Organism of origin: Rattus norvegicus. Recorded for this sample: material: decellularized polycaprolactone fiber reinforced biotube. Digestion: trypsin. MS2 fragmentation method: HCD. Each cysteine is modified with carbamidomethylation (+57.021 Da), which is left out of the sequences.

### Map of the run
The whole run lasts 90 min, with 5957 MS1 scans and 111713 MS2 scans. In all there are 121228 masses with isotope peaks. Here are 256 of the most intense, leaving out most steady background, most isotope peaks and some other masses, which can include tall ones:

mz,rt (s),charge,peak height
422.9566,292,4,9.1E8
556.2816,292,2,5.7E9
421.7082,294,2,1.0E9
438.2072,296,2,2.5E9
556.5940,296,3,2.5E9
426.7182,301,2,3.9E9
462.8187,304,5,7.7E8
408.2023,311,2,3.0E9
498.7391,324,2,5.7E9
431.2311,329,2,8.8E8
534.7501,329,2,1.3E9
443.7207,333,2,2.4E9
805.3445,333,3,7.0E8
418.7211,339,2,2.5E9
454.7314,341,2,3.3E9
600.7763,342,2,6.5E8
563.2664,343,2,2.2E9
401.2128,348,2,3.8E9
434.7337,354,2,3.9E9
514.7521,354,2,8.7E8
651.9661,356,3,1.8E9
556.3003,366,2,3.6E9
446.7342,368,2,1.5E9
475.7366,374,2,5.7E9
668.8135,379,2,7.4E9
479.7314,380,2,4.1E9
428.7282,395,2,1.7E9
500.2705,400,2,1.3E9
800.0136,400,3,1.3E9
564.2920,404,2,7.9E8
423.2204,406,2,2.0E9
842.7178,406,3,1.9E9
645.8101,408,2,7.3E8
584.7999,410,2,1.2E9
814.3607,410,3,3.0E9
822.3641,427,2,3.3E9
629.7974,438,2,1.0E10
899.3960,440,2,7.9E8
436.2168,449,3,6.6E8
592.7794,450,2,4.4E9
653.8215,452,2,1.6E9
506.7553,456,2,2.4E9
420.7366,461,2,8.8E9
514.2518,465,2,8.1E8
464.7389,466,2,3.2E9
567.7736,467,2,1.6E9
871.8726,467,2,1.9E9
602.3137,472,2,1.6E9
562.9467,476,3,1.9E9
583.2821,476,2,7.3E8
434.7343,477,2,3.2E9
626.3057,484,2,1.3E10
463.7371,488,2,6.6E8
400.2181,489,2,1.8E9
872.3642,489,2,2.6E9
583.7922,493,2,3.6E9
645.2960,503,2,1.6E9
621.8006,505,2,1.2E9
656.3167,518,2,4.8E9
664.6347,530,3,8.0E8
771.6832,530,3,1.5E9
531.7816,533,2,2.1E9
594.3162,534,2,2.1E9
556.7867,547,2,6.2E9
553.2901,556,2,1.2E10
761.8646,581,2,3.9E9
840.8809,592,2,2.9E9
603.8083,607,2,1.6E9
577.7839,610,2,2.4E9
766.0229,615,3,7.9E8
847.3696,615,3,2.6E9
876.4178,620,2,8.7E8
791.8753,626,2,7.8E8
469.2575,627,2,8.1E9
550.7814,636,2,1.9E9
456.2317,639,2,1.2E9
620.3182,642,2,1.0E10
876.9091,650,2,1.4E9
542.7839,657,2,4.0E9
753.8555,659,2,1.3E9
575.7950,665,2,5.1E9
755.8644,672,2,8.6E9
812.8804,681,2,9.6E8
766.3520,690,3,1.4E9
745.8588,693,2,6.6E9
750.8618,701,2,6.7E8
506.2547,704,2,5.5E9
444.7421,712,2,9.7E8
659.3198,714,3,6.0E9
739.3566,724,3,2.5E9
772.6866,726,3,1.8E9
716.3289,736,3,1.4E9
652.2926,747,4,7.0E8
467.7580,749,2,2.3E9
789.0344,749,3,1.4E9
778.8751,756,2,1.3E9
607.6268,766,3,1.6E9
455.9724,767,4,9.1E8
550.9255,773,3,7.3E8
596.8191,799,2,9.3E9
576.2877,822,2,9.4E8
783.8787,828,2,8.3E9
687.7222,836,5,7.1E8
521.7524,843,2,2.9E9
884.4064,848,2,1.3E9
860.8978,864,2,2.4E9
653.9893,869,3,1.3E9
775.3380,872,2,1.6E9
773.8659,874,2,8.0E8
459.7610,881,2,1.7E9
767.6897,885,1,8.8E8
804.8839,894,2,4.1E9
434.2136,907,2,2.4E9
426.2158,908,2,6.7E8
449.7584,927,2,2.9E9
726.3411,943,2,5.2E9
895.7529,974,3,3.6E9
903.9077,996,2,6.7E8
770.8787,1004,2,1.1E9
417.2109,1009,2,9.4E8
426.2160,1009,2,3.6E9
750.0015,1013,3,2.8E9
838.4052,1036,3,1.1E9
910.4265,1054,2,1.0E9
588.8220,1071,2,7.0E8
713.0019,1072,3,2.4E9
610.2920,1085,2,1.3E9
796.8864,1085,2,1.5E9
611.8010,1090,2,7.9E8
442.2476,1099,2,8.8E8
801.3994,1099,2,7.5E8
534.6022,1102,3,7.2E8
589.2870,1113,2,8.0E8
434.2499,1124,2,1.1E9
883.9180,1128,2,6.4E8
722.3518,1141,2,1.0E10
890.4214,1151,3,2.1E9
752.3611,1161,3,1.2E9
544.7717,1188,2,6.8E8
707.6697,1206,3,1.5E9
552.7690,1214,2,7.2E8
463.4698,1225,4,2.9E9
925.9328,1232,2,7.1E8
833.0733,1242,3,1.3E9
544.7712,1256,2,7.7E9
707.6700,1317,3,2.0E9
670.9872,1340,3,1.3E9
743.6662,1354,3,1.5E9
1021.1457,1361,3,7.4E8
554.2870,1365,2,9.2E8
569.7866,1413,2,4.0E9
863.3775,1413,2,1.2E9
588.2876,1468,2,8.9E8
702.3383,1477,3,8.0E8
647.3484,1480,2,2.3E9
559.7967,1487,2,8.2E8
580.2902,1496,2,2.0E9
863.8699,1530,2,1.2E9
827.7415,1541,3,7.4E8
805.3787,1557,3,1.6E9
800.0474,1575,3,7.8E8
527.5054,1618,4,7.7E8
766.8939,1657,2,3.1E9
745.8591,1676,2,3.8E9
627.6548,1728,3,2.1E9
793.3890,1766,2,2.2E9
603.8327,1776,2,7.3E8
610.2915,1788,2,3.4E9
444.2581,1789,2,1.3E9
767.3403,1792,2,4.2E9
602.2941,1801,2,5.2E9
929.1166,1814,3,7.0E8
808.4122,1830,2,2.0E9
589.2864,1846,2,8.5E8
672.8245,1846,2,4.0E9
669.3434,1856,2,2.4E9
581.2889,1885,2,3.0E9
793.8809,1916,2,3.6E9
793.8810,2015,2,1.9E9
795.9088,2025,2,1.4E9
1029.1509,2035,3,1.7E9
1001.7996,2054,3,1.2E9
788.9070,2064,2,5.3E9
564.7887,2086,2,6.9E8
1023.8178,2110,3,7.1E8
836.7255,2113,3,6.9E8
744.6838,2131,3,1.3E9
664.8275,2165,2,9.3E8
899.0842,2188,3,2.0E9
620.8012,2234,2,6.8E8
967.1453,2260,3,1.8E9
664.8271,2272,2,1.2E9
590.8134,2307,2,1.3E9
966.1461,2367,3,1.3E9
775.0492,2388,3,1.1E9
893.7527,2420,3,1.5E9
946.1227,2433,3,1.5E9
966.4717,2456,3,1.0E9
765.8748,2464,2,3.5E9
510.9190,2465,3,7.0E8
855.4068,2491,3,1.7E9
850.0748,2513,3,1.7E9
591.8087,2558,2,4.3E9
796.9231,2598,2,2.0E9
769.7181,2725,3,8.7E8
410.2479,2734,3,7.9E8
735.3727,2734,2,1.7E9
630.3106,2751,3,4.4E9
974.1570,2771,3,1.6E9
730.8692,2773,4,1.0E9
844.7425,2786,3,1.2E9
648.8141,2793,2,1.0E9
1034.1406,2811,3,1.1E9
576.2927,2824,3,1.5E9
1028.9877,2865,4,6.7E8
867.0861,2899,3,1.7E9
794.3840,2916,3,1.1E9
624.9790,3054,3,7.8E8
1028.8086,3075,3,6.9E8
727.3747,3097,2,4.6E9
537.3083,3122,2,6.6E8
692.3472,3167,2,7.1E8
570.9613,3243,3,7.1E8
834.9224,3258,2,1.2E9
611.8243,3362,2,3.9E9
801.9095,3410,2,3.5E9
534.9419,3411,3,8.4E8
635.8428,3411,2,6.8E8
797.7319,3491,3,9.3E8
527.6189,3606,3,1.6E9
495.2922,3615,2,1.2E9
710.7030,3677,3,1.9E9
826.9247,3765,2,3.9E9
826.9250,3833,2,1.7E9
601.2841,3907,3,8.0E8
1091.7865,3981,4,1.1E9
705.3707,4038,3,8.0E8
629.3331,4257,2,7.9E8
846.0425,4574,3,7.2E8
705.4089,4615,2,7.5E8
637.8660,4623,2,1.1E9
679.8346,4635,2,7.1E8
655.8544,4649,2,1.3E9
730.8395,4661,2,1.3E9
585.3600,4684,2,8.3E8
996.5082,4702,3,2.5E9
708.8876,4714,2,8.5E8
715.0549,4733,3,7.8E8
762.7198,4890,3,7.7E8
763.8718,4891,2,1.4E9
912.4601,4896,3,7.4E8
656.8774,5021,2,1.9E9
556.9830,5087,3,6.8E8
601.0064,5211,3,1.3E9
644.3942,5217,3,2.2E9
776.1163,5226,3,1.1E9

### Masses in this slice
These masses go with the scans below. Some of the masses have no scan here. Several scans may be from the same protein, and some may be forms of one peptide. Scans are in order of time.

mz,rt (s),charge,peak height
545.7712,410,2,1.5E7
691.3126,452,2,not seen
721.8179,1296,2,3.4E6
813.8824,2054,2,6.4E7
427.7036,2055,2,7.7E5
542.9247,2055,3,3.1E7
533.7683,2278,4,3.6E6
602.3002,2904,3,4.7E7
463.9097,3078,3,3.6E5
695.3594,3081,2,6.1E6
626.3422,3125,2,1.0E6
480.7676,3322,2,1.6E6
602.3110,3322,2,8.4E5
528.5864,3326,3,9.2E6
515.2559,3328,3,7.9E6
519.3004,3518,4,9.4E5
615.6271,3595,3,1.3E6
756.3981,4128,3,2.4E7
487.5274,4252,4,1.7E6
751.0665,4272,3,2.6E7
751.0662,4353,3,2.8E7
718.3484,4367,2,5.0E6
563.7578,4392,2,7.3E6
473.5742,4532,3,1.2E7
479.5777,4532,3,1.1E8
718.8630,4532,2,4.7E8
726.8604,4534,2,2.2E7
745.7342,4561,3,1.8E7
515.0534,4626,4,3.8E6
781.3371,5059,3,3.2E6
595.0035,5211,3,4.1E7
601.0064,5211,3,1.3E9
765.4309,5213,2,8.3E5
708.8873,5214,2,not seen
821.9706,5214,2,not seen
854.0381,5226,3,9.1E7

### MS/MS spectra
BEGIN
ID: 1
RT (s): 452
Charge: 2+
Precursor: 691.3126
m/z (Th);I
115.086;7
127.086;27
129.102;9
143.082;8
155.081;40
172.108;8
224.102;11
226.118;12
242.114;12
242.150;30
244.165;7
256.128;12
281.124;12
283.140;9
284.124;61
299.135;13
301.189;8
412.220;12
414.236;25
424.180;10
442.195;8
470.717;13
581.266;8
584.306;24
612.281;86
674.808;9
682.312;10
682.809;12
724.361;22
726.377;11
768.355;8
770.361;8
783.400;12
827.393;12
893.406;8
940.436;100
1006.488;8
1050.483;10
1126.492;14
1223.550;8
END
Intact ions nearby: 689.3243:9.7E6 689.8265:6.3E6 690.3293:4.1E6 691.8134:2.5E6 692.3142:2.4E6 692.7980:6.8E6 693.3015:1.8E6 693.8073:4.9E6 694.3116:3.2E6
Assignment: GTPGEP[Oxidation]GADGP[Oxidation]P[Oxidation]GPK
Confidence in the match: 0.75
Source protein: Collagen alpha-3(VI) chain (Col6a3, A0A8I6AHL9), if the peptide is right
Labelled peaks: internal-PG-CO = 127.086, y1-H2O = 129.102, internal-PG = 155.081, internal-P[Oxidation]GA = 242.114, y2 = 244.165, b3 = 256.128, internal-PGE = 284.124, y3 = 301.189, y4 = 414.236, b5-H2O = 424.180, b5 = 442.195, y10^2 = 470.717, y6 = 584.306, y13^2 = 612.281, precursor-H2O^2 = 682.312, precursor-NH3^2 = 682.809, y8 = 770.361, y9 = 827.393, y10 = 940.436, y12 = 1126.492, y13 = 1223.550

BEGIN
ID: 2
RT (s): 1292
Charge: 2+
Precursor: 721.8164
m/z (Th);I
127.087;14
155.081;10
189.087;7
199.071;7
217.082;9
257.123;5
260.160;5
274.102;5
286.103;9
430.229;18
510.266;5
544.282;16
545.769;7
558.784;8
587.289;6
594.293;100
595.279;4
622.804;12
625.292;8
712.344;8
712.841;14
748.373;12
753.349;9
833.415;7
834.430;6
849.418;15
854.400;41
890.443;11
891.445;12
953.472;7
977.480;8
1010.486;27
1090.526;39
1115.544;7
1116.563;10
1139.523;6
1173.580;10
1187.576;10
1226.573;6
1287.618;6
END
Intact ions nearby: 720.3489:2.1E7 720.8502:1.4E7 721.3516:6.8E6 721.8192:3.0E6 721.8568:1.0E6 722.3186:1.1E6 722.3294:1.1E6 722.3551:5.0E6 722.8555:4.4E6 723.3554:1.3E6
Assignment: DTSEGVTQDTFSR
Confidence in the match: 0.90
Source protein: Collagen alpha-3(VI) chain (Col6a3, A0A8I6AHL9)
Labelled peaks: a2 = 189.087, b2-H2O = 199.071, b2 = 217.082, internal-SEG = 274.102, b3-H2O = 286.103, y4 = 510.266, y5 = 625.292, y6 = 753.349, y7 = 854.400, y8 = 953.472, y9 = 1010.486, y10 = 1139.523, y11 = 1226.573

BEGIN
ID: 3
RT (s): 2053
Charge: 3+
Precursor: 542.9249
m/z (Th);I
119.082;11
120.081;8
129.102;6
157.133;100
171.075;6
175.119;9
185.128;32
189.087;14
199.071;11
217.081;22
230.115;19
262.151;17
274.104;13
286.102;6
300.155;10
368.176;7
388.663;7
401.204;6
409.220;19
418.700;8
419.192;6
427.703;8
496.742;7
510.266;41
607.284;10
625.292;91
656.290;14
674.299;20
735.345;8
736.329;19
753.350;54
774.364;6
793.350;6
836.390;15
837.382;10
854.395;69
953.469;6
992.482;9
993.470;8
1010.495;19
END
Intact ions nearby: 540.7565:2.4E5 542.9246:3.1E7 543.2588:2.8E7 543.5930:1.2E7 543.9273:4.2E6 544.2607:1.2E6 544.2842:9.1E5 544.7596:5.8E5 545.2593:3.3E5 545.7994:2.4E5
Compared with scan 2, the neutral mass is about 184.13 Da heavier. The peaks in common include that scan's y4, y5, y6, y7, y8 and y9.
Assignment: ALDTSEGVTQDTFSR
Confidence in the match: 0.99
Source protein: Collagen alpha-3(VI) chain (Col6a3, A0A8I6AHL9)
Labelled peaks: Imm-F = 120.081, a2 = 157.133, internal-TS-H2O = 171.075, y1 = 175.119, b2 = 185.128, internal-TS = 189.087, internal-DT-H2O = 199.071, internal-DT = 217.081, internal-TQ = 230.115, y2 = 262.151, internal-SEG = 274.104, b3 = 300.155, y6-H2O^2 = 368.176, b4 = 401.204, y3 = 409.220, y7-H2O^2 = 418.700, y7-NH3^2 = 419.192, y7^2 = 427.703, y9-H2O^2 = 496.742, y4 = 510.266, y5-H2O = 607.284, y5 = 625.292, b7-H2O = 656.290, b7 = 674.299, y6-H2O = 735.345, y6-NH3 = 736.329, y6 = 753.350, y7-H2O = 836.390, y7-NH3 = 837.382, y7 = 854.395, y8 = 953.469, y9-H2O = 992.482, y9-NH3 = 993.470, y9 = 1010.495

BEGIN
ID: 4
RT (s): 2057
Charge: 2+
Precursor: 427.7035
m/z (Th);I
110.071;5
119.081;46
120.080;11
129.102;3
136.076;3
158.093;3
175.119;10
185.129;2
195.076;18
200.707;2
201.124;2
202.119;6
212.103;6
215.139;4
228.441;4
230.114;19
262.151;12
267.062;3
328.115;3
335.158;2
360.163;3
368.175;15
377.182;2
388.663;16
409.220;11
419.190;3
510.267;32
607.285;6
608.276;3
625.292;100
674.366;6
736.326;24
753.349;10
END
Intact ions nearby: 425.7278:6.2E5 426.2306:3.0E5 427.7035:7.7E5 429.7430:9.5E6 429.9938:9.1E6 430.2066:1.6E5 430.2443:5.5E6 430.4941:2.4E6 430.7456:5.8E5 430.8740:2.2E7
Relative to scan 2, the neutral mass is about 588.23 Da lighter. Shared peaks include scan 2's y4, y5 and y6.
Assignment: TQDTFSR
Confidence in the match: 0.99
Source protein: Collagen alpha-3(VI) chain (Col6a3, A0A8I6AHL9)
Labelled peaks: Imm-F = 120.080, y1-NH3 = 158.093, y1 = 175.119, a2 = 202.119, b2-H2O = 212.103, b2 = 230.114, y2 = 262.151, b3-NH3 = 328.115, y6-H2O^2 = 368.175, y6^2 = 377.182, y3 = 409.220, precursor-NH3^2 = 419.190, y4 = 510.267, y5-H2O = 607.285, y5 = 625.292, y6-NH3 = 736.326, y6 = 753.349

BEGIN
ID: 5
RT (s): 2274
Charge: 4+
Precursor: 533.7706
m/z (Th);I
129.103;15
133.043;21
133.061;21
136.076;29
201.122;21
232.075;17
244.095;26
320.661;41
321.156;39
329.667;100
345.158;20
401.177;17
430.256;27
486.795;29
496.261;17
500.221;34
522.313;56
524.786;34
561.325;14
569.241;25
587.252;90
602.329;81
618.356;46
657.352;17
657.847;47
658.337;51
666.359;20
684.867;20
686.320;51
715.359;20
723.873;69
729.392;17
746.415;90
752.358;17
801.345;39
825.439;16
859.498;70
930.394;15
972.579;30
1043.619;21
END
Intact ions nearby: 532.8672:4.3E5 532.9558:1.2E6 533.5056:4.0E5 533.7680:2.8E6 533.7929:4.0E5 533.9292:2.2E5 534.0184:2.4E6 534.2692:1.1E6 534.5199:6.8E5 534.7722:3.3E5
Assignment: GNRGDSVDQCALIQSIRDK
Confidence in the match: 0.99
Source protein: Collagen alpha-3(VI) chain (Col6a3, A0A8I6AHL9)
Labelled peaks: y1-H2O = 129.103, Imm-C(cam) = 133.043, internal-SI = 201.122, internal-CA = 232.075, internal-DQ = 244.095, internal-CAL = 345.158, b8^2 = 401.177, y7^2 = 430.256, y8^2 = 486.795, b5 = 500.221, y9^2 = 522.313, b6-H2O = 569.241, b6 = 587.252, y10^2 = 602.329, y5 = 618.356, y11-H2O^2 = 657.352, y11-NH3^2 = 657.847, y11^2 = 666.359, b7 = 686.320, y12-NH3^2 = 715.359, y12^2 = 723.873, y6-NH3 = 729.392, y6 = 746.415, b8 = 801.345, y7 = 859.498, y8 = 972.579, y9 = 1043.619

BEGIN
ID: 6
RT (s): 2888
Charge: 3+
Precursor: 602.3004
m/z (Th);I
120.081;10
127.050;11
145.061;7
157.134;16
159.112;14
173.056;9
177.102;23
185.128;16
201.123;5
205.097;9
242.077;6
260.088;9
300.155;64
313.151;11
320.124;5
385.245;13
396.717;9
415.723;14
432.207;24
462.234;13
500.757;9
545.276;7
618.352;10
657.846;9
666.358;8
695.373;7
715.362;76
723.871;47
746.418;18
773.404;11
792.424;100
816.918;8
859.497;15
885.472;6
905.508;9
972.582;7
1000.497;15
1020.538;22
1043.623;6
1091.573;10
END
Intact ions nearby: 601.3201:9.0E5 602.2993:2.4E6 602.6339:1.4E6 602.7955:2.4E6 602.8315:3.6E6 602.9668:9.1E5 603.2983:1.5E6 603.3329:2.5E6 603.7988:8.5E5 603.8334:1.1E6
Compared with scan 5, the neutral mass is about 327.17 Da lighter. The peaks in common include scan 5's y5, y6, y7, y8, y9, y11^2 and y12^2.
Assignment: GDSVDQCALIQSIRDK
Confidence in the match: 0.99
Source protein: Collagen alpha-3(VI) chain (Col6a3, A0A8I6AHL9)
Labelled peaks: a2 = 145.061, b2 = 173.056, b3-H2O = 242.077, b3 = 260.088, y5 = 618.352, y11-NH3^2 = 657.846, y11^2 = 666.358, y12-NH3^2 = 715.362, y12^2 = 723.871, y6 = 746.418, y13^2 = 773.404, y14^2 = 816.918, y7 = 859.497, y8 = 972.582, y9 = 1043.623
Looks chimeric with: LADLPGNYITK/2 at m/z 602.83, with b2 = 185.128, b3 = 300.155, y6 = 695.373, y7 = 792.424, y8 = 905.508, y9 = 1020.538, y10 = 1091.573

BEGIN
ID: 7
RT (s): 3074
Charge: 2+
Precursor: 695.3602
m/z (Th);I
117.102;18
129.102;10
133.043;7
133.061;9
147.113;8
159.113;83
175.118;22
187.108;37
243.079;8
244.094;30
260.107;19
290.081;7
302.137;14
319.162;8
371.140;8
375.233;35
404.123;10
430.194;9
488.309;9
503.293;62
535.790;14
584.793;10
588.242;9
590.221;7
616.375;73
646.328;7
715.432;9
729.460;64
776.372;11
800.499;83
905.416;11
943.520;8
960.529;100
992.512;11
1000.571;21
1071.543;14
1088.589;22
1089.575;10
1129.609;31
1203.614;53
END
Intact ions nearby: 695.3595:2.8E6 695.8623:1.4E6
Assignment: SVDQCALIQSIR
Confidence in the match: 0.99
Source protein: Collagen alpha-3(VI) chain (Col6a3, A0A8I6AHL9)
Labelled peaks: Imm-C(cam) = 133.043, a2 = 159.113, y1 = 175.118, b2 = 187.108, internal-DQ = 244.094, b3 = 302.137, y3 = 375.233, internal-DQC = 404.123, b4 = 430.194, y4 = 503.293, y9-H2O^2 = 535.790, b5 = 590.221, y5 = 616.375, y6 = 729.460, y7 = 800.499, y8 = 960.529, y9 = 1088.589, y10 = 1203.614

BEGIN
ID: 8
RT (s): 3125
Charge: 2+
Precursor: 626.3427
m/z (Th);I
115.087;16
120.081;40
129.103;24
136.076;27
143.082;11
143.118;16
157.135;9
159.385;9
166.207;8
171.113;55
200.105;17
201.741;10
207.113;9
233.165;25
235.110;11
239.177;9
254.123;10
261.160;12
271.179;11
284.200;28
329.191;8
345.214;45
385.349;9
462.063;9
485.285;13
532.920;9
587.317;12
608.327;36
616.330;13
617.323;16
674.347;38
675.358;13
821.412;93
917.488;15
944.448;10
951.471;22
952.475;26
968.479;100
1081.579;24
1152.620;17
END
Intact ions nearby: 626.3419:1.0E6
Assignment: VAIFFSNQPTK
Confidence in the match: 0.99
Source protein: Collagen alpha-3(VI) chain (Col6a3, A0A8I6AHL9)
Labelled peaks: Imm-F = 120.081, y1-H2O = 129.103, a2 = 143.118, b2 = 171.113, internal-IF-CO = 233.165, internal-IF = 261.160, b3 = 284.200, y3 = 345.214, y5 = 587.317, y6 = 674.347, y7 = 821.412, y8-NH3 = 951.471, y8-NH3 13C = 952.475, y8 = 968.479, y9 = 1081.579, y10 = 1152.620

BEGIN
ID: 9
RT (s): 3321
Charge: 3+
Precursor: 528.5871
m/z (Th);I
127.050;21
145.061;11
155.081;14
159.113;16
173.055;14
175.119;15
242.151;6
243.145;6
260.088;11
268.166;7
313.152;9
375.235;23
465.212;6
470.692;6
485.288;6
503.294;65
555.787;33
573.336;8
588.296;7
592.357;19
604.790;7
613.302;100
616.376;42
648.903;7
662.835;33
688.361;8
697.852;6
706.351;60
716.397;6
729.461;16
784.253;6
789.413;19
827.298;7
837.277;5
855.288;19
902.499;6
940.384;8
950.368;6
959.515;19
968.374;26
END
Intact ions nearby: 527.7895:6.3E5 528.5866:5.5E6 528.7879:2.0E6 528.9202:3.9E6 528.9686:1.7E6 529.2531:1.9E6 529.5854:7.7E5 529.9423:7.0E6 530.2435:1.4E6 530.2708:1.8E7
Against scan 7, the neutral mass is about 194.03 Da heavier. The peaks in common include scan 7's y1, y3, y4, y5 and y6. Shifted by that mass: scan 7's b5 to 784.253 (b7 here).
Assignment: GDSVDQCALIQSIR with a sodium ion in place of a proton (+21.982 Da); the site is not settled
Confidence in the match: 0.90
Source protein: Collagen alpha-3(VI) chain (Col6a3, A0A8I6AHL9)
Labelled peaks: a2 = 145.061, b2 = 173.055, y1 = 175.119, internal-IQ = 242.151, y4-H2O^2 = 243.145, b3 = 260.088, y3 = 375.235, y4 = 503.294, y10-NH3^2 = 604.790, y10^2 = 613.302, y5 = 616.376, y11^2 = 662.835, y12^2 = 706.351, y6 = 729.461, b7 = 784.253, a8 = 827.298, b8-H2O = 837.277, b8 = 855.288, a9 = 940.384, b9-H2O = 950.368, b9 = 968.374

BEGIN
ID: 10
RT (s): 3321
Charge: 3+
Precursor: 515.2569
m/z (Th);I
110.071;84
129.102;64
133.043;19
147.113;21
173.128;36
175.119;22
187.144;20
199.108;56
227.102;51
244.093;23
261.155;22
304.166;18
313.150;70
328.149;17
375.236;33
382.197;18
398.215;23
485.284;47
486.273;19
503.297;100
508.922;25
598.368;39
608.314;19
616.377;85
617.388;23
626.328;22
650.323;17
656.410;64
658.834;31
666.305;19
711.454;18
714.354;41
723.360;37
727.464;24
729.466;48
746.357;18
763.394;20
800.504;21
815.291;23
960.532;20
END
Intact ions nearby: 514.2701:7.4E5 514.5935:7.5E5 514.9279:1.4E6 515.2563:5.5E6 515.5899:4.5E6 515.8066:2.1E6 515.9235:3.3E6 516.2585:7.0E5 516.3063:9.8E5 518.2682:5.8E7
Assignment: GDS[Dehydrated]VDQCALIQSIR
Confidence in the match: 0.35
Not ruled out: GD[Dehydrated]SVDQCALIQSIR - 0.25; GDSVD[Dehydrated]QCALIQSIR - 0.25
Source protein: Collagen alpha-3(VI) chain (Col6a3, A0A8I6AHL9)
Labelled peaks (first sequence): Imm-C(cam) = 133.043, y1 = 175.119, y3 = 375.236, y4-H2O = 485.284, y4-NH3 = 486.273, y4 = 503.297, y5-H2O = 598.368, y5 = 616.377, y6-H2O = 711.454, y6 = 729.466, y7 = 800.504, b8 = 815.291, y8 = 960.532

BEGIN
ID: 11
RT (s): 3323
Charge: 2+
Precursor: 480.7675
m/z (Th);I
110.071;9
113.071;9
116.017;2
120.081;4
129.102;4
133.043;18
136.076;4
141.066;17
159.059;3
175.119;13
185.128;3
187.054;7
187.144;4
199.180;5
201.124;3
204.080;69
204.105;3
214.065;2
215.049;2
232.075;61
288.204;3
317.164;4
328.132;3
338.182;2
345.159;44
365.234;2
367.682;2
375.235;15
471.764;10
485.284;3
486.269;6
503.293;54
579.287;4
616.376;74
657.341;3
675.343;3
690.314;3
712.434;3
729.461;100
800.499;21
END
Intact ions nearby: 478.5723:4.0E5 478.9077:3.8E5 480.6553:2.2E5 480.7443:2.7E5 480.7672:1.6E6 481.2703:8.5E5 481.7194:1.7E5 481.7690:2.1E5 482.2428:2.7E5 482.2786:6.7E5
Against scan 7, this peptide measures about 429.19 Da lighter. The peaks in common include that scan's y1, y3, y4, y5, y6 and y7.
Assignment: CALIQSIR
Confidence in the match: 0.99
Source protein: Collagen alpha-3(VI) chain (Col6a3, A0A8I6AHL9)
Labelled peaks: a1 = 133.043, y1 = 175.119, internal-AL = 185.128, internal-SI = 201.124, a2 = 204.080, b2-H2O = 214.065, b2 = 232.075, y2 = 288.204, a3 = 317.164, b3 = 345.159, y6^2 = 365.234, y3 = 375.235, precursor-H2O^2 = 471.764, y4-H2O = 485.284, y4-NH3 = 486.269, y4 = 503.293, y5 = 616.376, y6-NH3 = 712.434, y6 = 729.461, y7 = 800.499

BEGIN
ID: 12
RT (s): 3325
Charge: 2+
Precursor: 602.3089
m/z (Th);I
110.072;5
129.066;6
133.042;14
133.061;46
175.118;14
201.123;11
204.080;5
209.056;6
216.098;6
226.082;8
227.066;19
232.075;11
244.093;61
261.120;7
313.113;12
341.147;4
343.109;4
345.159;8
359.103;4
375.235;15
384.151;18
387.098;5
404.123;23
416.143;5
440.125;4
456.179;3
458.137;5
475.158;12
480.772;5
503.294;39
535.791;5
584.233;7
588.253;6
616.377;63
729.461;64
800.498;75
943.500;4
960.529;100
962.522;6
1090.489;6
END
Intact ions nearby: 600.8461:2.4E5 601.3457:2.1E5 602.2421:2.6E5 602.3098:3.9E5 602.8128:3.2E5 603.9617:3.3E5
Against scan 7, this peptide measures about 186.10 Da lighter. Recurring here: scan 7's y1, y3, y4, y5, y6, y7 and y8. Moved by the same mass: that scan's b4 to 244.093 (b2 here), b5 to 404.123 (b3 here).
Assignment: DQCALIQSIR
Confidence in the match: 0.99
Source protein: Collagen alpha-3(VI) chain (Col6a3, A0A8I6AHL9)
Labelled peaks: Imm-C(cam) = 133.042, y1 = 175.118, internal-SI = 201.123, internal-CA-CO = 204.080, a2 = 216.098, b2-H2O = 226.082, b2-NH3 = 227.066, internal-CA = 232.075, b2 = 244.093, internal-CAL = 345.159, y3 = 375.235, b3-NH3 = 387.098, b3 = 404.123, b4-NH3 = 458.137, b4 = 475.158, y8^2 = 480.772, y4 = 503.294, y9-H2O^2 = 535.791, y5 = 616.377, y6 = 729.461, y7 = 800.498, y8-NH3 = 943.500, y8 = 960.529

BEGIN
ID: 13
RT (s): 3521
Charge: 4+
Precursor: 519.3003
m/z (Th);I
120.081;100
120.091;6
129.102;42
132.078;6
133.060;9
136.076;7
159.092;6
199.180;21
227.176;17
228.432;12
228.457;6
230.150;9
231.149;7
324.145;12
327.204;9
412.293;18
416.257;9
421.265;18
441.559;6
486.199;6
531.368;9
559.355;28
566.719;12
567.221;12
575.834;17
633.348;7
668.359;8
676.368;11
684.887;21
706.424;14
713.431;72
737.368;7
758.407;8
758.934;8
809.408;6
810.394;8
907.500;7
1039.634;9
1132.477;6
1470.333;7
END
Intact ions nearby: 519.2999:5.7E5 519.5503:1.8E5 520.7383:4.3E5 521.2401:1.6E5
Assignment: KVAIFFSNQPTKPSLQLR
Confidence in the match: 0.90
Source protein: Collagen alpha-3(VI) chain (Col6a3, A0A8I6AHL9)
Labelled peaks: Imm-F = 120.081, internal-TK = 230.150, internal-PTK = 327.204, b4 = 412.293, y3 = 416.257, y7^2 = 421.265, b5 = 559.355, y10-NH3^2 = 575.834, y12-NH3^2 = 676.368, y12^2 = 684.887, b6 = 706.424, y6 = 713.431, y13^2 = 758.407, b8 = 907.500, y9 = 1039.634

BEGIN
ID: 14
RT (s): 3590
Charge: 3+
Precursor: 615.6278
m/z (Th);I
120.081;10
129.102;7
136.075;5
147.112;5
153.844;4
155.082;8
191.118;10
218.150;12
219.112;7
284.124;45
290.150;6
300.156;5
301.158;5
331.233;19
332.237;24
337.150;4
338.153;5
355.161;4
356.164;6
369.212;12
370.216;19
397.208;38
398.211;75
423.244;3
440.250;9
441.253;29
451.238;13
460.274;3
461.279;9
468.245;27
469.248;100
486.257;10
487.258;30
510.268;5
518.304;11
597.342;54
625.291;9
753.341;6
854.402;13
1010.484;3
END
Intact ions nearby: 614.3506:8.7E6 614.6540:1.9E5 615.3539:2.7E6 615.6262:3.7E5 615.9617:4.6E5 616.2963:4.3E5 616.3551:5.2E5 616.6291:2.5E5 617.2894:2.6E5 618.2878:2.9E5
Relative to scan 3, this peptide measures about 218.11 Da heavier. The peaks in common include scan 3's y4, y5, y6, y7 and y9.
Assignment: AFALDTSEGVTQDTFSR
Confidence in the match: 0.90
Source protein: Collagen alpha-3(VI) chain (Col6a3, A0A8I6AHL9)
Labelled peaks: Imm-F = 120.081, a2 = 191.118, b2 = 219.112, b3 = 290.150, y4 = 510.268, y5 = 625.291, y6 = 753.341, y7 = 854.402, y9 = 1010.484

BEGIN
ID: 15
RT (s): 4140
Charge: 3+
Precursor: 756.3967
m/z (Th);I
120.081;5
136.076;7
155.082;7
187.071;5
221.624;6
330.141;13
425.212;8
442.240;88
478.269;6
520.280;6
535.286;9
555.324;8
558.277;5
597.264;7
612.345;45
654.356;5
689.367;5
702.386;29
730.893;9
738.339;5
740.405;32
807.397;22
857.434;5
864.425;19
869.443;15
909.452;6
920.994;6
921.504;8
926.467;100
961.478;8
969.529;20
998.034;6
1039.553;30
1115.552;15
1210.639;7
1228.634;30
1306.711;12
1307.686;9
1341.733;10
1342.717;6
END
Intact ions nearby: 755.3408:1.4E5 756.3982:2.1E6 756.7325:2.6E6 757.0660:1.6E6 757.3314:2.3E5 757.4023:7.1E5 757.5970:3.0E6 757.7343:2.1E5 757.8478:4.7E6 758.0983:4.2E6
Assignment: GSQGPP[Oxidation]GPIGPPGLIGEQGIP[Oxidation]GPR
Confidence in the match: 0.65
Source protein: Collagen alpha-3(VI) chain (Col6a3, A0A8I6AHL9), if the peptide is right
Labelled peaks: internal-GP = 155.082, internal-GE = 187.071, y4^2 = 221.624, b4 = 330.141, y4-NH3 = 425.212, y4 = 442.240, internal-PP[Oxidation]GPI = 478.269, y10^2 = 520.280, internal-PP[Oxidation]GPIG = 535.286, y5 = 555.324, b7 = 597.264, y6 = 612.345, y14^2 = 702.386, y15^2 = 730.893, y7 = 740.405, b9 = 807.397, b10 = 864.425, y8 = 869.443, y9-NH3 = 909.452, y19^2 = 920.994, y19^2 13C = 921.504, y9 = 926.467, b11 = 961.478, y20^2 = 969.529, y21^2 = 998.034, y10 = 1039.553, b13 = 1115.552, b14-H2O = 1210.639, b14 = 1228.634, y13 = 1306.711, b15 = 1341.733

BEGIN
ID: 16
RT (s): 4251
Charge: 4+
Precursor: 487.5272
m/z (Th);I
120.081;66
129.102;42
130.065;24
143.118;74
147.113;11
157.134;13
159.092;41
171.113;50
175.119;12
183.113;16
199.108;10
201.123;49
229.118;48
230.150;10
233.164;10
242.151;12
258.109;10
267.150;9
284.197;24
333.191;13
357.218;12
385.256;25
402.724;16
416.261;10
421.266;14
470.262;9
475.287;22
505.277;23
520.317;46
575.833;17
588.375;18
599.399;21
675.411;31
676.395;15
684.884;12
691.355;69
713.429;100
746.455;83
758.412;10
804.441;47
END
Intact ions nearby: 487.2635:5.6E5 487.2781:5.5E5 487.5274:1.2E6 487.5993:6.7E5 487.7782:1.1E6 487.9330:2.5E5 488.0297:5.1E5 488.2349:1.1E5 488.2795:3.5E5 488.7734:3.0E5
Assignment: VAIFFSNQPTKPSLQLR as its M+1 isotope
Confidence in the match: 0.99
Source protein: Collagen alpha-3(VI) chain (Col6a3, A0A8I6AHL9)
Labelled peaks: Imm-F = 120.081, a2 = 143.118, b2 = 171.113, y1 = 175.119, b3 = 284.197, y6^2 = 357.218, y3 = 416.261, y7^2 = 421.266, y9^2 = 520.317, y10-NH3^2 = 575.833, y12^2 = 684.884, y6 = 713.429, y13^2 = 758.412

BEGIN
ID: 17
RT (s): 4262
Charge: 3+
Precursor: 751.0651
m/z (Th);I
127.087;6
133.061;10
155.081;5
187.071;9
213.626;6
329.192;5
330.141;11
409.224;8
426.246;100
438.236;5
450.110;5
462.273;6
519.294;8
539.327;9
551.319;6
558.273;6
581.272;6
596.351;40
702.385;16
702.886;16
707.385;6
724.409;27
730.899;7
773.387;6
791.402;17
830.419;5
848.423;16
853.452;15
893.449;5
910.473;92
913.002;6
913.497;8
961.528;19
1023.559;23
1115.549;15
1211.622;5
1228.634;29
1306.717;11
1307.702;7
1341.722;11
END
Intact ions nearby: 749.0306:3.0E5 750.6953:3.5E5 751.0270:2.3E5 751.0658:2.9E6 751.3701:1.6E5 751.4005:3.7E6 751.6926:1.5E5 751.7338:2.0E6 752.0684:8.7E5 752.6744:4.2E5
Assignment: GSQGPPGPIGPP[Oxidation]GLIGEQGIPGPR
Confidence in the match: 0.70
Source protein: Collagen alpha-3(VI) chain (Col6a3, A0A8I6AHL9), if the peptide is right
Labelled peaks: internal-GP-CO = 127.087, internal-GP = 155.081, internal-GE = 187.071, y4^2 = 213.626, y3 = 329.192, b4 = 330.141, y4 = 426.246, internal-PPGPI = 462.273, internal-PPGPIG = 519.294, y5 = 539.327, internal-PP[Oxidation]GLIG = 551.319, b7 = 581.272, y6 = 596.351, y14^2 = 702.385, y14^2 13C = 702.886, y7-NH3 = 707.385, y7 = 724.409, y15^2 = 730.899, b9-H2O = 773.387, b9 = 791.402, b10-H2O = 830.419, b10 = 848.423, y8 = 853.452, y9-NH3 = 893.449, y9 = 910.473, y19^2 = 913.002, y19^2 13C = 913.497, y20^2 = 961.528, y10 = 1023.559, b13 = 1115.549, b14 = 1228.634, y13 = 1306.717, b15 = 1341.722

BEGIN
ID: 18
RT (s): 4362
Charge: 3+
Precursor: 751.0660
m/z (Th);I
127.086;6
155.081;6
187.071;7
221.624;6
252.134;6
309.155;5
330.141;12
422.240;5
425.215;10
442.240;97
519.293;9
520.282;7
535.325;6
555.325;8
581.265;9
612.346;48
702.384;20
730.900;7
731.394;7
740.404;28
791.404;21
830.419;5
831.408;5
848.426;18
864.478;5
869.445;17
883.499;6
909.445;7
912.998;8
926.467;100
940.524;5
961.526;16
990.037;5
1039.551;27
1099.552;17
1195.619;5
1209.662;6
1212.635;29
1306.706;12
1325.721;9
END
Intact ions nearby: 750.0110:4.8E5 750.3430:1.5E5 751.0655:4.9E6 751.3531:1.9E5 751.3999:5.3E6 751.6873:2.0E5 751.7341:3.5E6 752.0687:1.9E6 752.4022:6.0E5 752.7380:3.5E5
Assignment: GSQGPPGPIGPPGLIGEQGIP[Oxidation]GPR
Confidence in the match: 0.65
Source protein: Collagen alpha-3(VI) chain (Col6a3, A0A8I6AHL9), if the peptide is right
Labelled peaks: internal-GP-CO = 127.086, internal-GP = 155.081, internal-GE = 187.071, y4^2 = 221.624, internal-GPP = 252.134, internal-GPPG = 309.155, b4 = 330.141, internal-PGPIG = 422.240, y4-NH3 = 425.215, y4 = 442.240, internal-PPGPIG = 519.293, y10^2 = 520.282, internal-PPGLIG = 535.325, y5 = 555.325, b7 = 581.265, y6 = 612.346, y14^2 = 702.384, y15^2 = 730.900, y7 = 740.404, b9 = 791.404, b10-H2O = 830.419, b10 = 848.426, y18^2 = 864.478, y8 = 869.445, y9-NH3 = 909.445, y19^2 = 912.998, y9 = 926.467, y20^2 = 961.526, y21^2 = 990.037, y10 = 1039.551, b13 = 1099.552, b14-NH3 = 1195.619, y12 = 1209.662, b14 = 1212.635, y13 = 1306.706, b15 = 1325.721

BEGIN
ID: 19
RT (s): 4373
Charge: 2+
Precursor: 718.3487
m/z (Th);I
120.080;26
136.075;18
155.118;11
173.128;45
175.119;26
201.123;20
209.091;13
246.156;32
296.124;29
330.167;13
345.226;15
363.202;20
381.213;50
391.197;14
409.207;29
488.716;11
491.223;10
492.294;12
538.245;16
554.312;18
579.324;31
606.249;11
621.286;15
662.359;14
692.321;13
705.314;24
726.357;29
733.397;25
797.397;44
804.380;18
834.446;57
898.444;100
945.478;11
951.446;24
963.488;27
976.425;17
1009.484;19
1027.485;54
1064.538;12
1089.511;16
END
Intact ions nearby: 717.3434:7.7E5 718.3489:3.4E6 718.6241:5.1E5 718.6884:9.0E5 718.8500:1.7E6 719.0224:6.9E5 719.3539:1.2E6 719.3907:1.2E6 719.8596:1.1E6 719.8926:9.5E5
Assignment: [Gln->pyro-Glu]-QPSLETAM[Oxidation]SFVAR
Confidence in the match: 0.99
Source protein: Collagen alpha-3(VI) chain (Col6a3, A0A8I6AHL9)
Labelled peaks: Imm-F = 120.080, internal-SL-CO = 173.128, y1 = 175.119, internal-SL = 201.123, b2 = 209.091, y2 = 246.156, b3 = 296.124, internal-SLE = 330.167, y3 = 345.226, a4 = 381.213, b4-H2O = 391.197, b4 = 409.207, y4 = 492.294, b5 = 538.245, y5 = 579.324, b6-H2O = 621.286, y6-CH4SO = 662.359, b7-H2O = 692.321, y6 = 726.357, y7-CH4SO = 733.397, y7 = 797.397, y8-CH4SO = 834.446, y8 = 898.444, y9-CH4SO = 963.488, y9-H2O = 1009.484, y9 = 1027.485

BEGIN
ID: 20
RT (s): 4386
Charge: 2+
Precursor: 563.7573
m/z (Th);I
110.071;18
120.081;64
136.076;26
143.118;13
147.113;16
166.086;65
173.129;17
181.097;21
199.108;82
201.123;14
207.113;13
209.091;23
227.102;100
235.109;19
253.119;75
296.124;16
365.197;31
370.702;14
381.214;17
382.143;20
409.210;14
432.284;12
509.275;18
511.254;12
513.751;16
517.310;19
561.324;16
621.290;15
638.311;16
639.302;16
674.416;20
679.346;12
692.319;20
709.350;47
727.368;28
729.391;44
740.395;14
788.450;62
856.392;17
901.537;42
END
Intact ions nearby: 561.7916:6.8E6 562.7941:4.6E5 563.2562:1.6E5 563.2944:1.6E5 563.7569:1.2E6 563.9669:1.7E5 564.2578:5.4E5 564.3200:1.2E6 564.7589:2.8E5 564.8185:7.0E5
Assignment: QPSLETAM[Oxidation]SF
Confidence in the match: 0.85
Source protein: Collagen alpha-3(VI) chain (Col6a3, A0A8I6AHL9)
Labelled peaks: Imm-F = 120.081, y1 = 166.086, b2-NH3 = 209.091, y2-H2O = 235.109, y2 = 253.119, b3-NH3 = 296.124, y3-H2O = 382.143, b4-NH3 = 409.210, b6-H2O = 638.311, b6-NH3 = 639.302, b7-H2O = 709.350, b7 = 727.368, b8-H2O = 856.392

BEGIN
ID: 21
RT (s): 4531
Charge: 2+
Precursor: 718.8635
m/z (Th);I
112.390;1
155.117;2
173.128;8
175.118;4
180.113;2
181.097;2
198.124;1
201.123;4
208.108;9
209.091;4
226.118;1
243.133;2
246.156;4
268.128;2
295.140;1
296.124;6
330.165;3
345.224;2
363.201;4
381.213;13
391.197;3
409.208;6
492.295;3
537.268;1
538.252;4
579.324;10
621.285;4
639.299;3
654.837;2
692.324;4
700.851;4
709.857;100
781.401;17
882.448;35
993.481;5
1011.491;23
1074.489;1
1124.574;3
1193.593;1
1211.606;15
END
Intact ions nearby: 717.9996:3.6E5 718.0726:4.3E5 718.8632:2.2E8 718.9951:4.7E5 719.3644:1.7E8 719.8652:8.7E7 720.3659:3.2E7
Against scan 19, this peptide measures about 1.03 Da heavier. Recurring here: scan 19's y1, y2, y3, y4 and y5.
Assignment: QPSLETAMSFVAR
Confidence in the match: 0.99
Source protein: Collagen alpha-3(VI) chain (Col6a3, A0A8I6AHL9)
Labelled peaks: internal-SL-CO = 173.128, y1 = 175.118, a2 = 198.124, internal-SL = 201.123, b2-H2O = 208.108, b2-NH3 = 209.091, b2 = 226.118, internal-LE = 243.133, y2 = 246.156, b3-H2O = 295.140, b3-NH3 = 296.124, internal-SLE = 330.165, y3 = 345.224, b4-NH3 = 409.208, y4 = 492.295, b5-H2O = 537.268, b5-NH3 = 538.252, y5 = 579.324, b6-NH3 = 639.299, y12^2 = 654.837, precursor-H2O^2 = 709.857, y7 = 781.401, y8 = 882.448, y9-H2O = 993.481, y9 = 1011.491, b10-H2O = 1074.489, y10 = 1124.574, y11-H2O = 1193.593, y11 = 1211.606

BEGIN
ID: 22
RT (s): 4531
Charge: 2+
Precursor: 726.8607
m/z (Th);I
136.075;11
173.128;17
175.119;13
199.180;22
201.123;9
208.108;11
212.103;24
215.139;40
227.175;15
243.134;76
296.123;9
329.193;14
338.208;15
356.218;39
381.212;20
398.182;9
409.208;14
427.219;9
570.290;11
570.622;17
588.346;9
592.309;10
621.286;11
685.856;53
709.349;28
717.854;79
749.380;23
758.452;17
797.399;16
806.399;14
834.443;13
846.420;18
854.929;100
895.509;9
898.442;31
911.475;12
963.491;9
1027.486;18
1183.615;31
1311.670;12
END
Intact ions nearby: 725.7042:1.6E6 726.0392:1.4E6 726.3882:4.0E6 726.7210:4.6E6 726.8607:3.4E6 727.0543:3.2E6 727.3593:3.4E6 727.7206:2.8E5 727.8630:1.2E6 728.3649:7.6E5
Against scan 21, the neutral mass is about 15.99 Da heavier. Recurring here: that scan's y1. Shifted by that mass: that scan's y7 to 797.399, y8 to 898.442, y9 to 1027.486.
Assignment: QPSLETAM[Oxidation]SFVAR
Confidence in the match: 0.90
Source protein: Collagen alpha-3(VI) chain (Col6a3, A0A8I6AHL9)
Labelled peaks: y1 = 175.119, b2-H2O = 208.108, b3-NH3 = 296.123, b4-NH3 = 409.208, internal-PSLE = 427.219, b7-H2O = 709.349, precursor-H2O^2 = 717.854, y7 = 797.399, y8-CH4SO = 834.443, y8 = 898.442, y9-CH4SO = 963.491, y9 = 1027.486

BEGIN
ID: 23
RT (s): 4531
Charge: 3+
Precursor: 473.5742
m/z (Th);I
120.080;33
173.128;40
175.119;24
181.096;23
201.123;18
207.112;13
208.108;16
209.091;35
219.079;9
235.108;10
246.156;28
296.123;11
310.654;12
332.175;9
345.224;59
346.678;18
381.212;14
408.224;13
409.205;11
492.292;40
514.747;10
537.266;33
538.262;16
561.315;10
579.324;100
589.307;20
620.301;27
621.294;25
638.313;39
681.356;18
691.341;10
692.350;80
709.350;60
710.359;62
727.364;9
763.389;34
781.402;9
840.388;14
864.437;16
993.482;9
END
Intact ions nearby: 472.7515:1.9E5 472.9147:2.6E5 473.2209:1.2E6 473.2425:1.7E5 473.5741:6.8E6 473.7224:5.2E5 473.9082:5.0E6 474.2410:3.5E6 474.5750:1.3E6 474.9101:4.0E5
Relative to scan 21, this peptide measures about 18.01 Da lighter. The peaks in common include that scan's y1, y2, y3, y4, y5 and y7. Shifted by that mass: that scan's y8 to 864.437, y9 to 993.482.
Assignment: QPSLET[Dehydrated]AMSFVAR
Confidence in the match: 0.85
Source protein: Collagen alpha-3(VI) chain (Col6a3, A0A8I6AHL9)
Labelled peaks: Imm-F = 120.080, internal-SL-CO = 173.128, y1 = 175.119, internal-SL = 201.123, internal-SF-CO = 207.112, b2-H2O = 208.108, b2-NH3 = 209.091, internal-MS = 219.079, internal-SF = 235.108, y2 = 246.156, b3-NH3 = 296.123, y3 = 345.224, y6-H2O^2 = 346.678, b4-H2O = 408.224, b4-NH3 = 409.205, y4 = 492.292, b5-H2O = 537.266, y5-H2O = 561.315, y5 = 579.324, b6-H2O = 620.301, b6 = 638.313, a7 = 681.356, b7-H2O = 691.341, y6-H2O = 692.350, b7 = 709.350, y6 = 710.359, y7-H2O = 763.389, y7 = 781.402, b8 = 840.388, y8 = 864.437, y9 = 993.482

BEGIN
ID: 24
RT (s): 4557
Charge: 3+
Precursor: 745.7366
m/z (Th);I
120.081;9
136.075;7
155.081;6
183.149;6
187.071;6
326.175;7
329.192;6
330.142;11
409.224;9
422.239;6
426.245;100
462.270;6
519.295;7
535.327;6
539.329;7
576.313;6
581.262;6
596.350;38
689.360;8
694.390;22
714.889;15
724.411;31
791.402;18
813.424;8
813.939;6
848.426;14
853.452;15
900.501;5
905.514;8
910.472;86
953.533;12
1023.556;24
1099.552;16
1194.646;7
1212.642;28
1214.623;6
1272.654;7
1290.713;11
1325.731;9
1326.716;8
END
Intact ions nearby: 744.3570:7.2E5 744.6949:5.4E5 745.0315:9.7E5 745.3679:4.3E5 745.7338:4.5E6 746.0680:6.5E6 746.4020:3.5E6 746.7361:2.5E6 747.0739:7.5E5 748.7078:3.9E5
Assignment: GSQGPPGPIGPPGLIGEQGIPGPR
Confidence in the match: 0.99
Source protein: Collagen alpha-3(VI) chain (Col6a3, A0A8I6AHL9)
Labelled peaks: internal-GP = 155.081, internal-GE = 187.071, y3 = 329.192, b4 = 330.142, y4-NH3 = 409.224, internal-PGPIG = 422.239, y4 = 426.245, internal-PPGPI = 462.270, internal-PPGPIG = 519.295, internal-PPGLIG = 535.327, y5 = 539.329, b7 = 581.262, y6 = 596.350, y14^2 = 694.390, y7 = 724.411, b9 = 791.402, b10 = 848.426, y8 = 853.452, y9 = 910.472, y20^2 = 953.533, y10 = 1023.556, b13 = 1099.552, b14 = 1212.642, y13 = 1290.713, b15 = 1325.731

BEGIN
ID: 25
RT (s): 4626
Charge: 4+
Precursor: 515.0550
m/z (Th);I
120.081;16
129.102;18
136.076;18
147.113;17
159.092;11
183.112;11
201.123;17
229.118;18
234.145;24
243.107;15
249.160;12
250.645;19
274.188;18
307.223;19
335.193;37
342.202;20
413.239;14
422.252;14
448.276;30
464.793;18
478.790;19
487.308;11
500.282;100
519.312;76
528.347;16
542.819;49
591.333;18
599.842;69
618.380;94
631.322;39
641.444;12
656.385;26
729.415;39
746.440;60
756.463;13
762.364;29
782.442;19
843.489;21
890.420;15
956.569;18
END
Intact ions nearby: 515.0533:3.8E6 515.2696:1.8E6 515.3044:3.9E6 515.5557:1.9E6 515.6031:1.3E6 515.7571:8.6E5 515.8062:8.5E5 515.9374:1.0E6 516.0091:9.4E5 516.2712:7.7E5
Assignment: KKSALLDSIQNLQVALTSK
Confidence in the match: 0.99
Source protein: Collagen alpha-3(VI) chain (Col6a3, A0A8I6AHL9)
Labelled peaks: b2^2 = 129.102, y1 = 147.113, y3-H2O^2 = 159.092, internal-SI-H2O = 183.112, internal-SI = 201.123, y2 = 234.145, internal-QN = 243.107, y3 = 335.193, b8-H2O^2 = 413.239, b8^2 = 422.252, y4 = 448.276, b9^2 = 478.790, y5 = 519.312, b5 = 528.347, b10^2 = 542.819, b11-NH3^2 = 591.333, b11^2 = 599.842, y6 = 618.380, b12^2 = 656.385, y7-NH3 = 729.415, y7 = 746.440, b7 = 756.463, b8 = 843.489, b9 = 956.569
Looks chimeric with: LDLIAQQMMPEVR/3 at m/z 515.27, with b2 = 229.118, y2 = 274.188, b3 = 342.202, y4 = 500.282, y5 = 631.322, y6 = 762.364, b7 = 782.442, y7 = 890.420

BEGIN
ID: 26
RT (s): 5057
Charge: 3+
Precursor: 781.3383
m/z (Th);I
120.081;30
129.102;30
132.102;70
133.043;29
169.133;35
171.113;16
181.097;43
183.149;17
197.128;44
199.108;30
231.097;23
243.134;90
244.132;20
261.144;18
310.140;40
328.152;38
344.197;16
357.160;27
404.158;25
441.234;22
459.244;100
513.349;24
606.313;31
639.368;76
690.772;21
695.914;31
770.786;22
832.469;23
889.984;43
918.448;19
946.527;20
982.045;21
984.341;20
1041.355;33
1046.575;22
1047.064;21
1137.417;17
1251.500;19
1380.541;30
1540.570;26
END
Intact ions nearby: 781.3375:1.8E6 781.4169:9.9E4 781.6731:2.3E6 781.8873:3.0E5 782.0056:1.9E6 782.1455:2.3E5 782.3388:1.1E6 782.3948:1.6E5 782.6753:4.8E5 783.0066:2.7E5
Assignment: DKCPCCYGPLECPVFPTEL
Confidence in the match: 0.99
Source protein: Collagen alpha-3(VI) chain (Col6a3, A0A8I6AHL9)
Labelled peaks: Imm-F = 120.081, y1 = 132.102, Imm-C(cam) = 133.043, internal-PV-CO = 169.133, internal-PT-CO = 171.113, internal-PT-H2O = 181.097, internal-PV = 197.128, internal-PT = 199.108, internal-TE = 231.097, y2-H2O = 243.134, b2 = 244.132, y2 = 261.144, internal-PTE-H2O = 310.140, internal-PTE = 328.152, internal-PVF = 344.197, internal-CPV = 357.160, b3 = 404.158, y4-H2O = 441.234, y4 = 459.244, y5 = 606.313, b11^2 = 690.772, b12^2 = 770.786, b7 = 984.341, b8 = 1041.355, b10 = 1251.500, b11 = 1380.541, b12 = 1540.570

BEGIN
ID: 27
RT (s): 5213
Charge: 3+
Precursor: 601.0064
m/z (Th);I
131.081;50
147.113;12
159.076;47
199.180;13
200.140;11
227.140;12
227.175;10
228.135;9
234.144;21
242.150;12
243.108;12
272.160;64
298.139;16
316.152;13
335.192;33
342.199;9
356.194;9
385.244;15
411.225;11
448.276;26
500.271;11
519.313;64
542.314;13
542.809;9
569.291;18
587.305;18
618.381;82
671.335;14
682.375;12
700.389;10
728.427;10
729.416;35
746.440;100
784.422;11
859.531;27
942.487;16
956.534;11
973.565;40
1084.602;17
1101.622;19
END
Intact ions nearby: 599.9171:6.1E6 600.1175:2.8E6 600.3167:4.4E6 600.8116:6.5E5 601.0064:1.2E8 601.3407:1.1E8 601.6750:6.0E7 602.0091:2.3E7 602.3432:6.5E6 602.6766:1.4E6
Against scan 25, the neutral mass is about 256.19 Da lighter. Shared peaks include that scan's y1, y2, y3, y4, y5, y6 and y7. Moved by the same mass: that scan's b5 to 272.160 (b3 here), b7 to 500.271 (b5 here), b8 to 587.305 (b6 here), b9 to 700.389 (b7 here).
Assignment: SALLDSIQNLQVALTSK
Confidence in the match: 0.99
Source protein: Collagen alpha-3(VI) chain (Col6a3, A0A8I6AHL9)
Labelled peaks: a2 = 131.081, y1 = 147.113, b2 = 159.076, internal-LL-CO = 199.180, internal-NL-CO = 200.140, internal-LL = 227.175, internal-NL = 228.135, y2 = 234.144, internal-IQ = 242.150, internal-QN = 243.108, b3 = 272.160, internal-LDS-H2O = 298.139, internal-LDS = 316.152, y3 = 335.192, internal-LLD = 342.199, internal-IQN = 356.194, b4 = 385.244, y4 = 448.276, b5 = 500.271, y5 = 519.313, y10-H2O^2 = 542.314, b6-H2O = 569.291, b6 = 587.305, y6 = 618.381, b7-H2O = 682.375, b7 = 700.389, y7-H2O = 728.427, y7-NH3 = 729.416, y7 = 746.440, y8 = 859.531, b9 = 942.487, y9-NH3 = 956.534, y9 = 973.565, y10-NH3 = 1084.602, y10 = 1101.622

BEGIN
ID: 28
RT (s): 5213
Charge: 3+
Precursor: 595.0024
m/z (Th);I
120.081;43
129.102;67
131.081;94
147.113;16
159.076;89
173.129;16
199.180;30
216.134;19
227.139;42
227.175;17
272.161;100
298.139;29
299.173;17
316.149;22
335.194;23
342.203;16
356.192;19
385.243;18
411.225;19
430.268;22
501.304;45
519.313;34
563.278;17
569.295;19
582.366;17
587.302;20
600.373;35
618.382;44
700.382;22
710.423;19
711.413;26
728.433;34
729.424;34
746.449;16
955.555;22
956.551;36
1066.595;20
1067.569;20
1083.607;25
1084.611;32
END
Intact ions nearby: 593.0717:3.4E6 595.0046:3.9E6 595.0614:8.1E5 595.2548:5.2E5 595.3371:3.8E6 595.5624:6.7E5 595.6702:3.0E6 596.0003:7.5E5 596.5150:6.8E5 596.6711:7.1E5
Assignment: no confident match

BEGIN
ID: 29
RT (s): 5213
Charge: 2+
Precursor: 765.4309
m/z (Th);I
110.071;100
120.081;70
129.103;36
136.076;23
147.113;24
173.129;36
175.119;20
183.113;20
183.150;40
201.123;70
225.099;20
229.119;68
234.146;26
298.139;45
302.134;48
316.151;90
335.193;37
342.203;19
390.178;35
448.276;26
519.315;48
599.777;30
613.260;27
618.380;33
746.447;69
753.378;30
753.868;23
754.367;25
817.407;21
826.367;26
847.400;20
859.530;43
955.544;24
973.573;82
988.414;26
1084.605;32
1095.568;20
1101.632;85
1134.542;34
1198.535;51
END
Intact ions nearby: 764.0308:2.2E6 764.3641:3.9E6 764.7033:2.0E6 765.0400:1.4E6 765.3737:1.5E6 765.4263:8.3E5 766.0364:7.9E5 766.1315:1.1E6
Against scan 27, this peptide measures about 271.15 Da lighter. The peaks in common include that scan's y3, y4, y5, y6, y7, y8, y9 and y10. Moved by the same mass: that scan's b5 to 229.119 (b2 here), b6 to 316.151 (b3 here).
Assignment: LDSIQNLQVALTSK
Confidence in the match: 0.99
Source protein: Collagen alpha-3(VI) chain (Col6a3, A0A8I6AHL9)
Labelled peaks: y1-H2O = 129.103, y1 = 147.113, a2 = 201.123, b2 = 229.119, y2 = 234.146, b3-H2O = 298.139, b3 = 316.151, y3 = 335.193, y4 = 448.276, y5 = 519.315, y6 = 618.380, y7 = 746.447, y8 = 859.530, y9-H2O = 955.544, y9 = 973.573, y10-NH3 = 1084.605, y10 = 1101.632

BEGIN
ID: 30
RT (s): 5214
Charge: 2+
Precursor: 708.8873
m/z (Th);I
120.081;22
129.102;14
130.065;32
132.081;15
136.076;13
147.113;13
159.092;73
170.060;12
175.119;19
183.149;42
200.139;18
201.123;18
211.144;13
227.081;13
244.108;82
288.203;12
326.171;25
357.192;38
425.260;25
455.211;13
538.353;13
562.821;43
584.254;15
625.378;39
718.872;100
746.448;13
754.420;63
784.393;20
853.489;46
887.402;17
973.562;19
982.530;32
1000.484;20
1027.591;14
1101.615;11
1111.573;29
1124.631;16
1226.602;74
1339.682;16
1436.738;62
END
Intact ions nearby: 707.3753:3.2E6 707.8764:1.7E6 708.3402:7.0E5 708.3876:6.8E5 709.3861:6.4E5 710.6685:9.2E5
Against scan 29, the neutral mass is about 113.09 Da lighter. Recurring here: scan 29's y1, y7, y9 and y10.
Assignment: DSIQNLQVALTSK
Confidence in the match: 0.65
Source protein: Collagen alpha-3(VI) chain (Col6a3, A0A8I6AHL9), if the peptide is right
Labelled peaks: y1-H2O = 129.102, y1 = 147.113, y7 = 746.448, y9 = 973.562, y10 = 1101.615

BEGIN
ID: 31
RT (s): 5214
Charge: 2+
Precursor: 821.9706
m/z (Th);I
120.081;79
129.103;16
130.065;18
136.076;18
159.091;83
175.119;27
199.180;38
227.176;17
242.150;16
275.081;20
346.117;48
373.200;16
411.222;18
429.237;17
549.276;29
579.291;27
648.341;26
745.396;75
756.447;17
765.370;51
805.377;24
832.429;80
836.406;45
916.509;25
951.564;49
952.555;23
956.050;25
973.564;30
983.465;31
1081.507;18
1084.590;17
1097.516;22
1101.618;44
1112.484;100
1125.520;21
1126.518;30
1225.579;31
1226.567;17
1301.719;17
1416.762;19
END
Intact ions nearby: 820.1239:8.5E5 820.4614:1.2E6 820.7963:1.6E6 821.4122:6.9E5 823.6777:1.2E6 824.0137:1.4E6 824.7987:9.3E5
Relative to scan 29, the neutral mass is about 113.08 Da heavier. Shared peaks include that scan's y9 and y10. Shifted by that mass: that scan's b3 to 429.237 (b4 here).
Assignment: LLDSIQNLQVALTSK
Confidence in the match: 0.90
Source protein: Collagen alpha-3(VI) chain (Col6a3, A0A8I6AHL9)
Labelled peaks: y1-H2O = 129.103, a2 = 199.180, b2 = 227.176, b4-H2O = 411.222, b4 = 429.237, y9 = 973.564, y10-NH3 = 1084.590, y10 = 1101.618, y12 = 1301.719, y13 = 1416.762

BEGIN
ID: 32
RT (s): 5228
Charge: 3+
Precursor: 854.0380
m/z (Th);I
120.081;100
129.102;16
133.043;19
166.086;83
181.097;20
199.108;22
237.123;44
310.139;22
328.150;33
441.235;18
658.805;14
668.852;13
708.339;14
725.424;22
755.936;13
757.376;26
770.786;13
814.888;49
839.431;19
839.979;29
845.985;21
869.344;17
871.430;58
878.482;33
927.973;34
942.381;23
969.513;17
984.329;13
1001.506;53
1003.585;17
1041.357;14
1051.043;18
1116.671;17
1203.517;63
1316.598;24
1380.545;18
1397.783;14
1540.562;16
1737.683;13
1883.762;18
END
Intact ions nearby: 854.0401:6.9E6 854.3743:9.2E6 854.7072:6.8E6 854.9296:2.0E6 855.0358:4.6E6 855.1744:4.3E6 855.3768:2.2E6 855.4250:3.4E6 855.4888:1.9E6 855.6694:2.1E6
Compared with scan 26, this peptide measures about 218.10 Da heavier. Recurring here: scan 26's b7, b8, b11, b12 and b12^2.
Assignment: DKCPCCYGPLECPVFPTELAF
Confidence in the match: 0.90
Source protein: Collagen alpha-3(VI) chain (Col6a3, A0A8I6AHL9)
Labelled peaks: Imm-F = 120.081, Imm-C(cam) = 133.043, y1 = 166.086, y2 = 237.123, internal-PTE-H2O = 310.139, internal-PTE = 328.150, internal-PTEL = 441.235, b12^2 = 770.786, b15^2 = 942.381, b7 = 984.329, b8 = 1041.357, b11 = 1380.545, b12 = 1540.562, b15 = 1883.762

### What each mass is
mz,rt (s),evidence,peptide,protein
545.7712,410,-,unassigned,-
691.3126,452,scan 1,GTPGEP[Oxidation]GADGP[Oxidation]P[Oxidation]GPK (uncertain),"Col6a3, if the peptide is right"
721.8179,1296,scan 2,DTSEGVTQDTFSR,Col6a3
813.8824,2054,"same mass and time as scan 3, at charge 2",ALDTSEGVTQDTFSR,Col6a3
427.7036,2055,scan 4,TQDTFSR,Col6a3
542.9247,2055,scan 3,ALDTSEGVTQDTFSR,Col6a3
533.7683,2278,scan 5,GNRGDSVDQCALIQSIRDK,Col6a3
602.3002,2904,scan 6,GDSVDQCALIQSIRDK,Col6a3
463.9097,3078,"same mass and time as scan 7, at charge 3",SVDQCALIQSIR,Col6a3
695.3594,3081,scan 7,SVDQCALIQSIR,Col6a3
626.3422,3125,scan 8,VAIFFSNQPTK,Col6a3
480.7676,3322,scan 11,CALIQSIR,Col6a3
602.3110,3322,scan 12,DQCALIQSIR,Col6a3
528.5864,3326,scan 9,"GDSVDQCALIQSIR and a sodium ion in place of a proton (+21.982 Da), position not fixed by the fragments",Col6a3
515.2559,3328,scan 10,GDS[Dehydrated]VDQCALIQSIR (site uncertain),Col6a3
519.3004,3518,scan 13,KVAIFFSNQPTKPSLQLR,Col6a3
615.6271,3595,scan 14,AFALDTSEGVTQDTFSR,Col6a3
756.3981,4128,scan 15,GSQGPP[Oxidation]GPIGPPGLIGEQGIP[Oxidation]GPR (uncertain),"Col6a3, if the peptide is right"
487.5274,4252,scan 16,VAIFFSNQPTKPSLQLR as its M+1 isotope,Col6a3
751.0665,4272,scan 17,GSQGPPGPIGPP[Oxidation]GLIGEQGIPGPR (uncertain),"Col6a3, if the peptide is right"
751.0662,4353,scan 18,GSQGPPGPIGPPGLIGEQGIP[Oxidation]GPR (uncertain),"Col6a3, if the peptide is right"
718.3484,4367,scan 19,[Gln->pyro-Glu]-QPSLETAM[Oxidation]SFVAR,Col6a3
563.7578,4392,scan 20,QPSLETAM[Oxidation]SF,Col6a3
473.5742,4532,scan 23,QPSLET[Dehydrated]AMSFVAR,Col6a3
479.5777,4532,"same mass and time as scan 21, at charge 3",QPSLETAMSFVAR,Col6a3
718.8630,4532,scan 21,QPSLETAMSFVAR,Col6a3
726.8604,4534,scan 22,QPSLETAM[Oxidation]SFVAR,Col6a3
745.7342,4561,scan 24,GSQGPPGPIGPPGLIGEQGIPGPR,Col6a3
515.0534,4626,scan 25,KKSALLDSIQNLQVALTSK,Col6a3
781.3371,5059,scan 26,DKCPCCYGPLECPVFPTEL,Col6a3
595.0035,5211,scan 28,unassigned,-
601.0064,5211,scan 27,SALLDSIQNLQVALTSK,Col6a3
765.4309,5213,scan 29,LDSIQNLQVALTSK,Col6a3
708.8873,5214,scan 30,DSIQNLQVALTSK (uncertain),"Col6a3, if the peptide is right"
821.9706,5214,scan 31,LLDSIQNLQVALTSK,Col6a3
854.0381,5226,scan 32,DKCPCCYGPLECPVFPTELAF,Col6a3

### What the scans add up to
- Scans 2, 3, 4, 5, 6, 7, 8, 9, 10, 11, 12, 13, 14, 16, 19, 20, 21, 22, 23, 24, 25, 26, 27, 29, 31 and 32: 22 peptides of Collagen alpha-3(VI) chain (Col6a3, A0A8I6AHL9). These scans cover residues 2225-2248, 2365-2417, 2462-2493 and 2507-2524 of its 3316 residues. Scans 1, 15, 17, 18 and 30 may belong here too.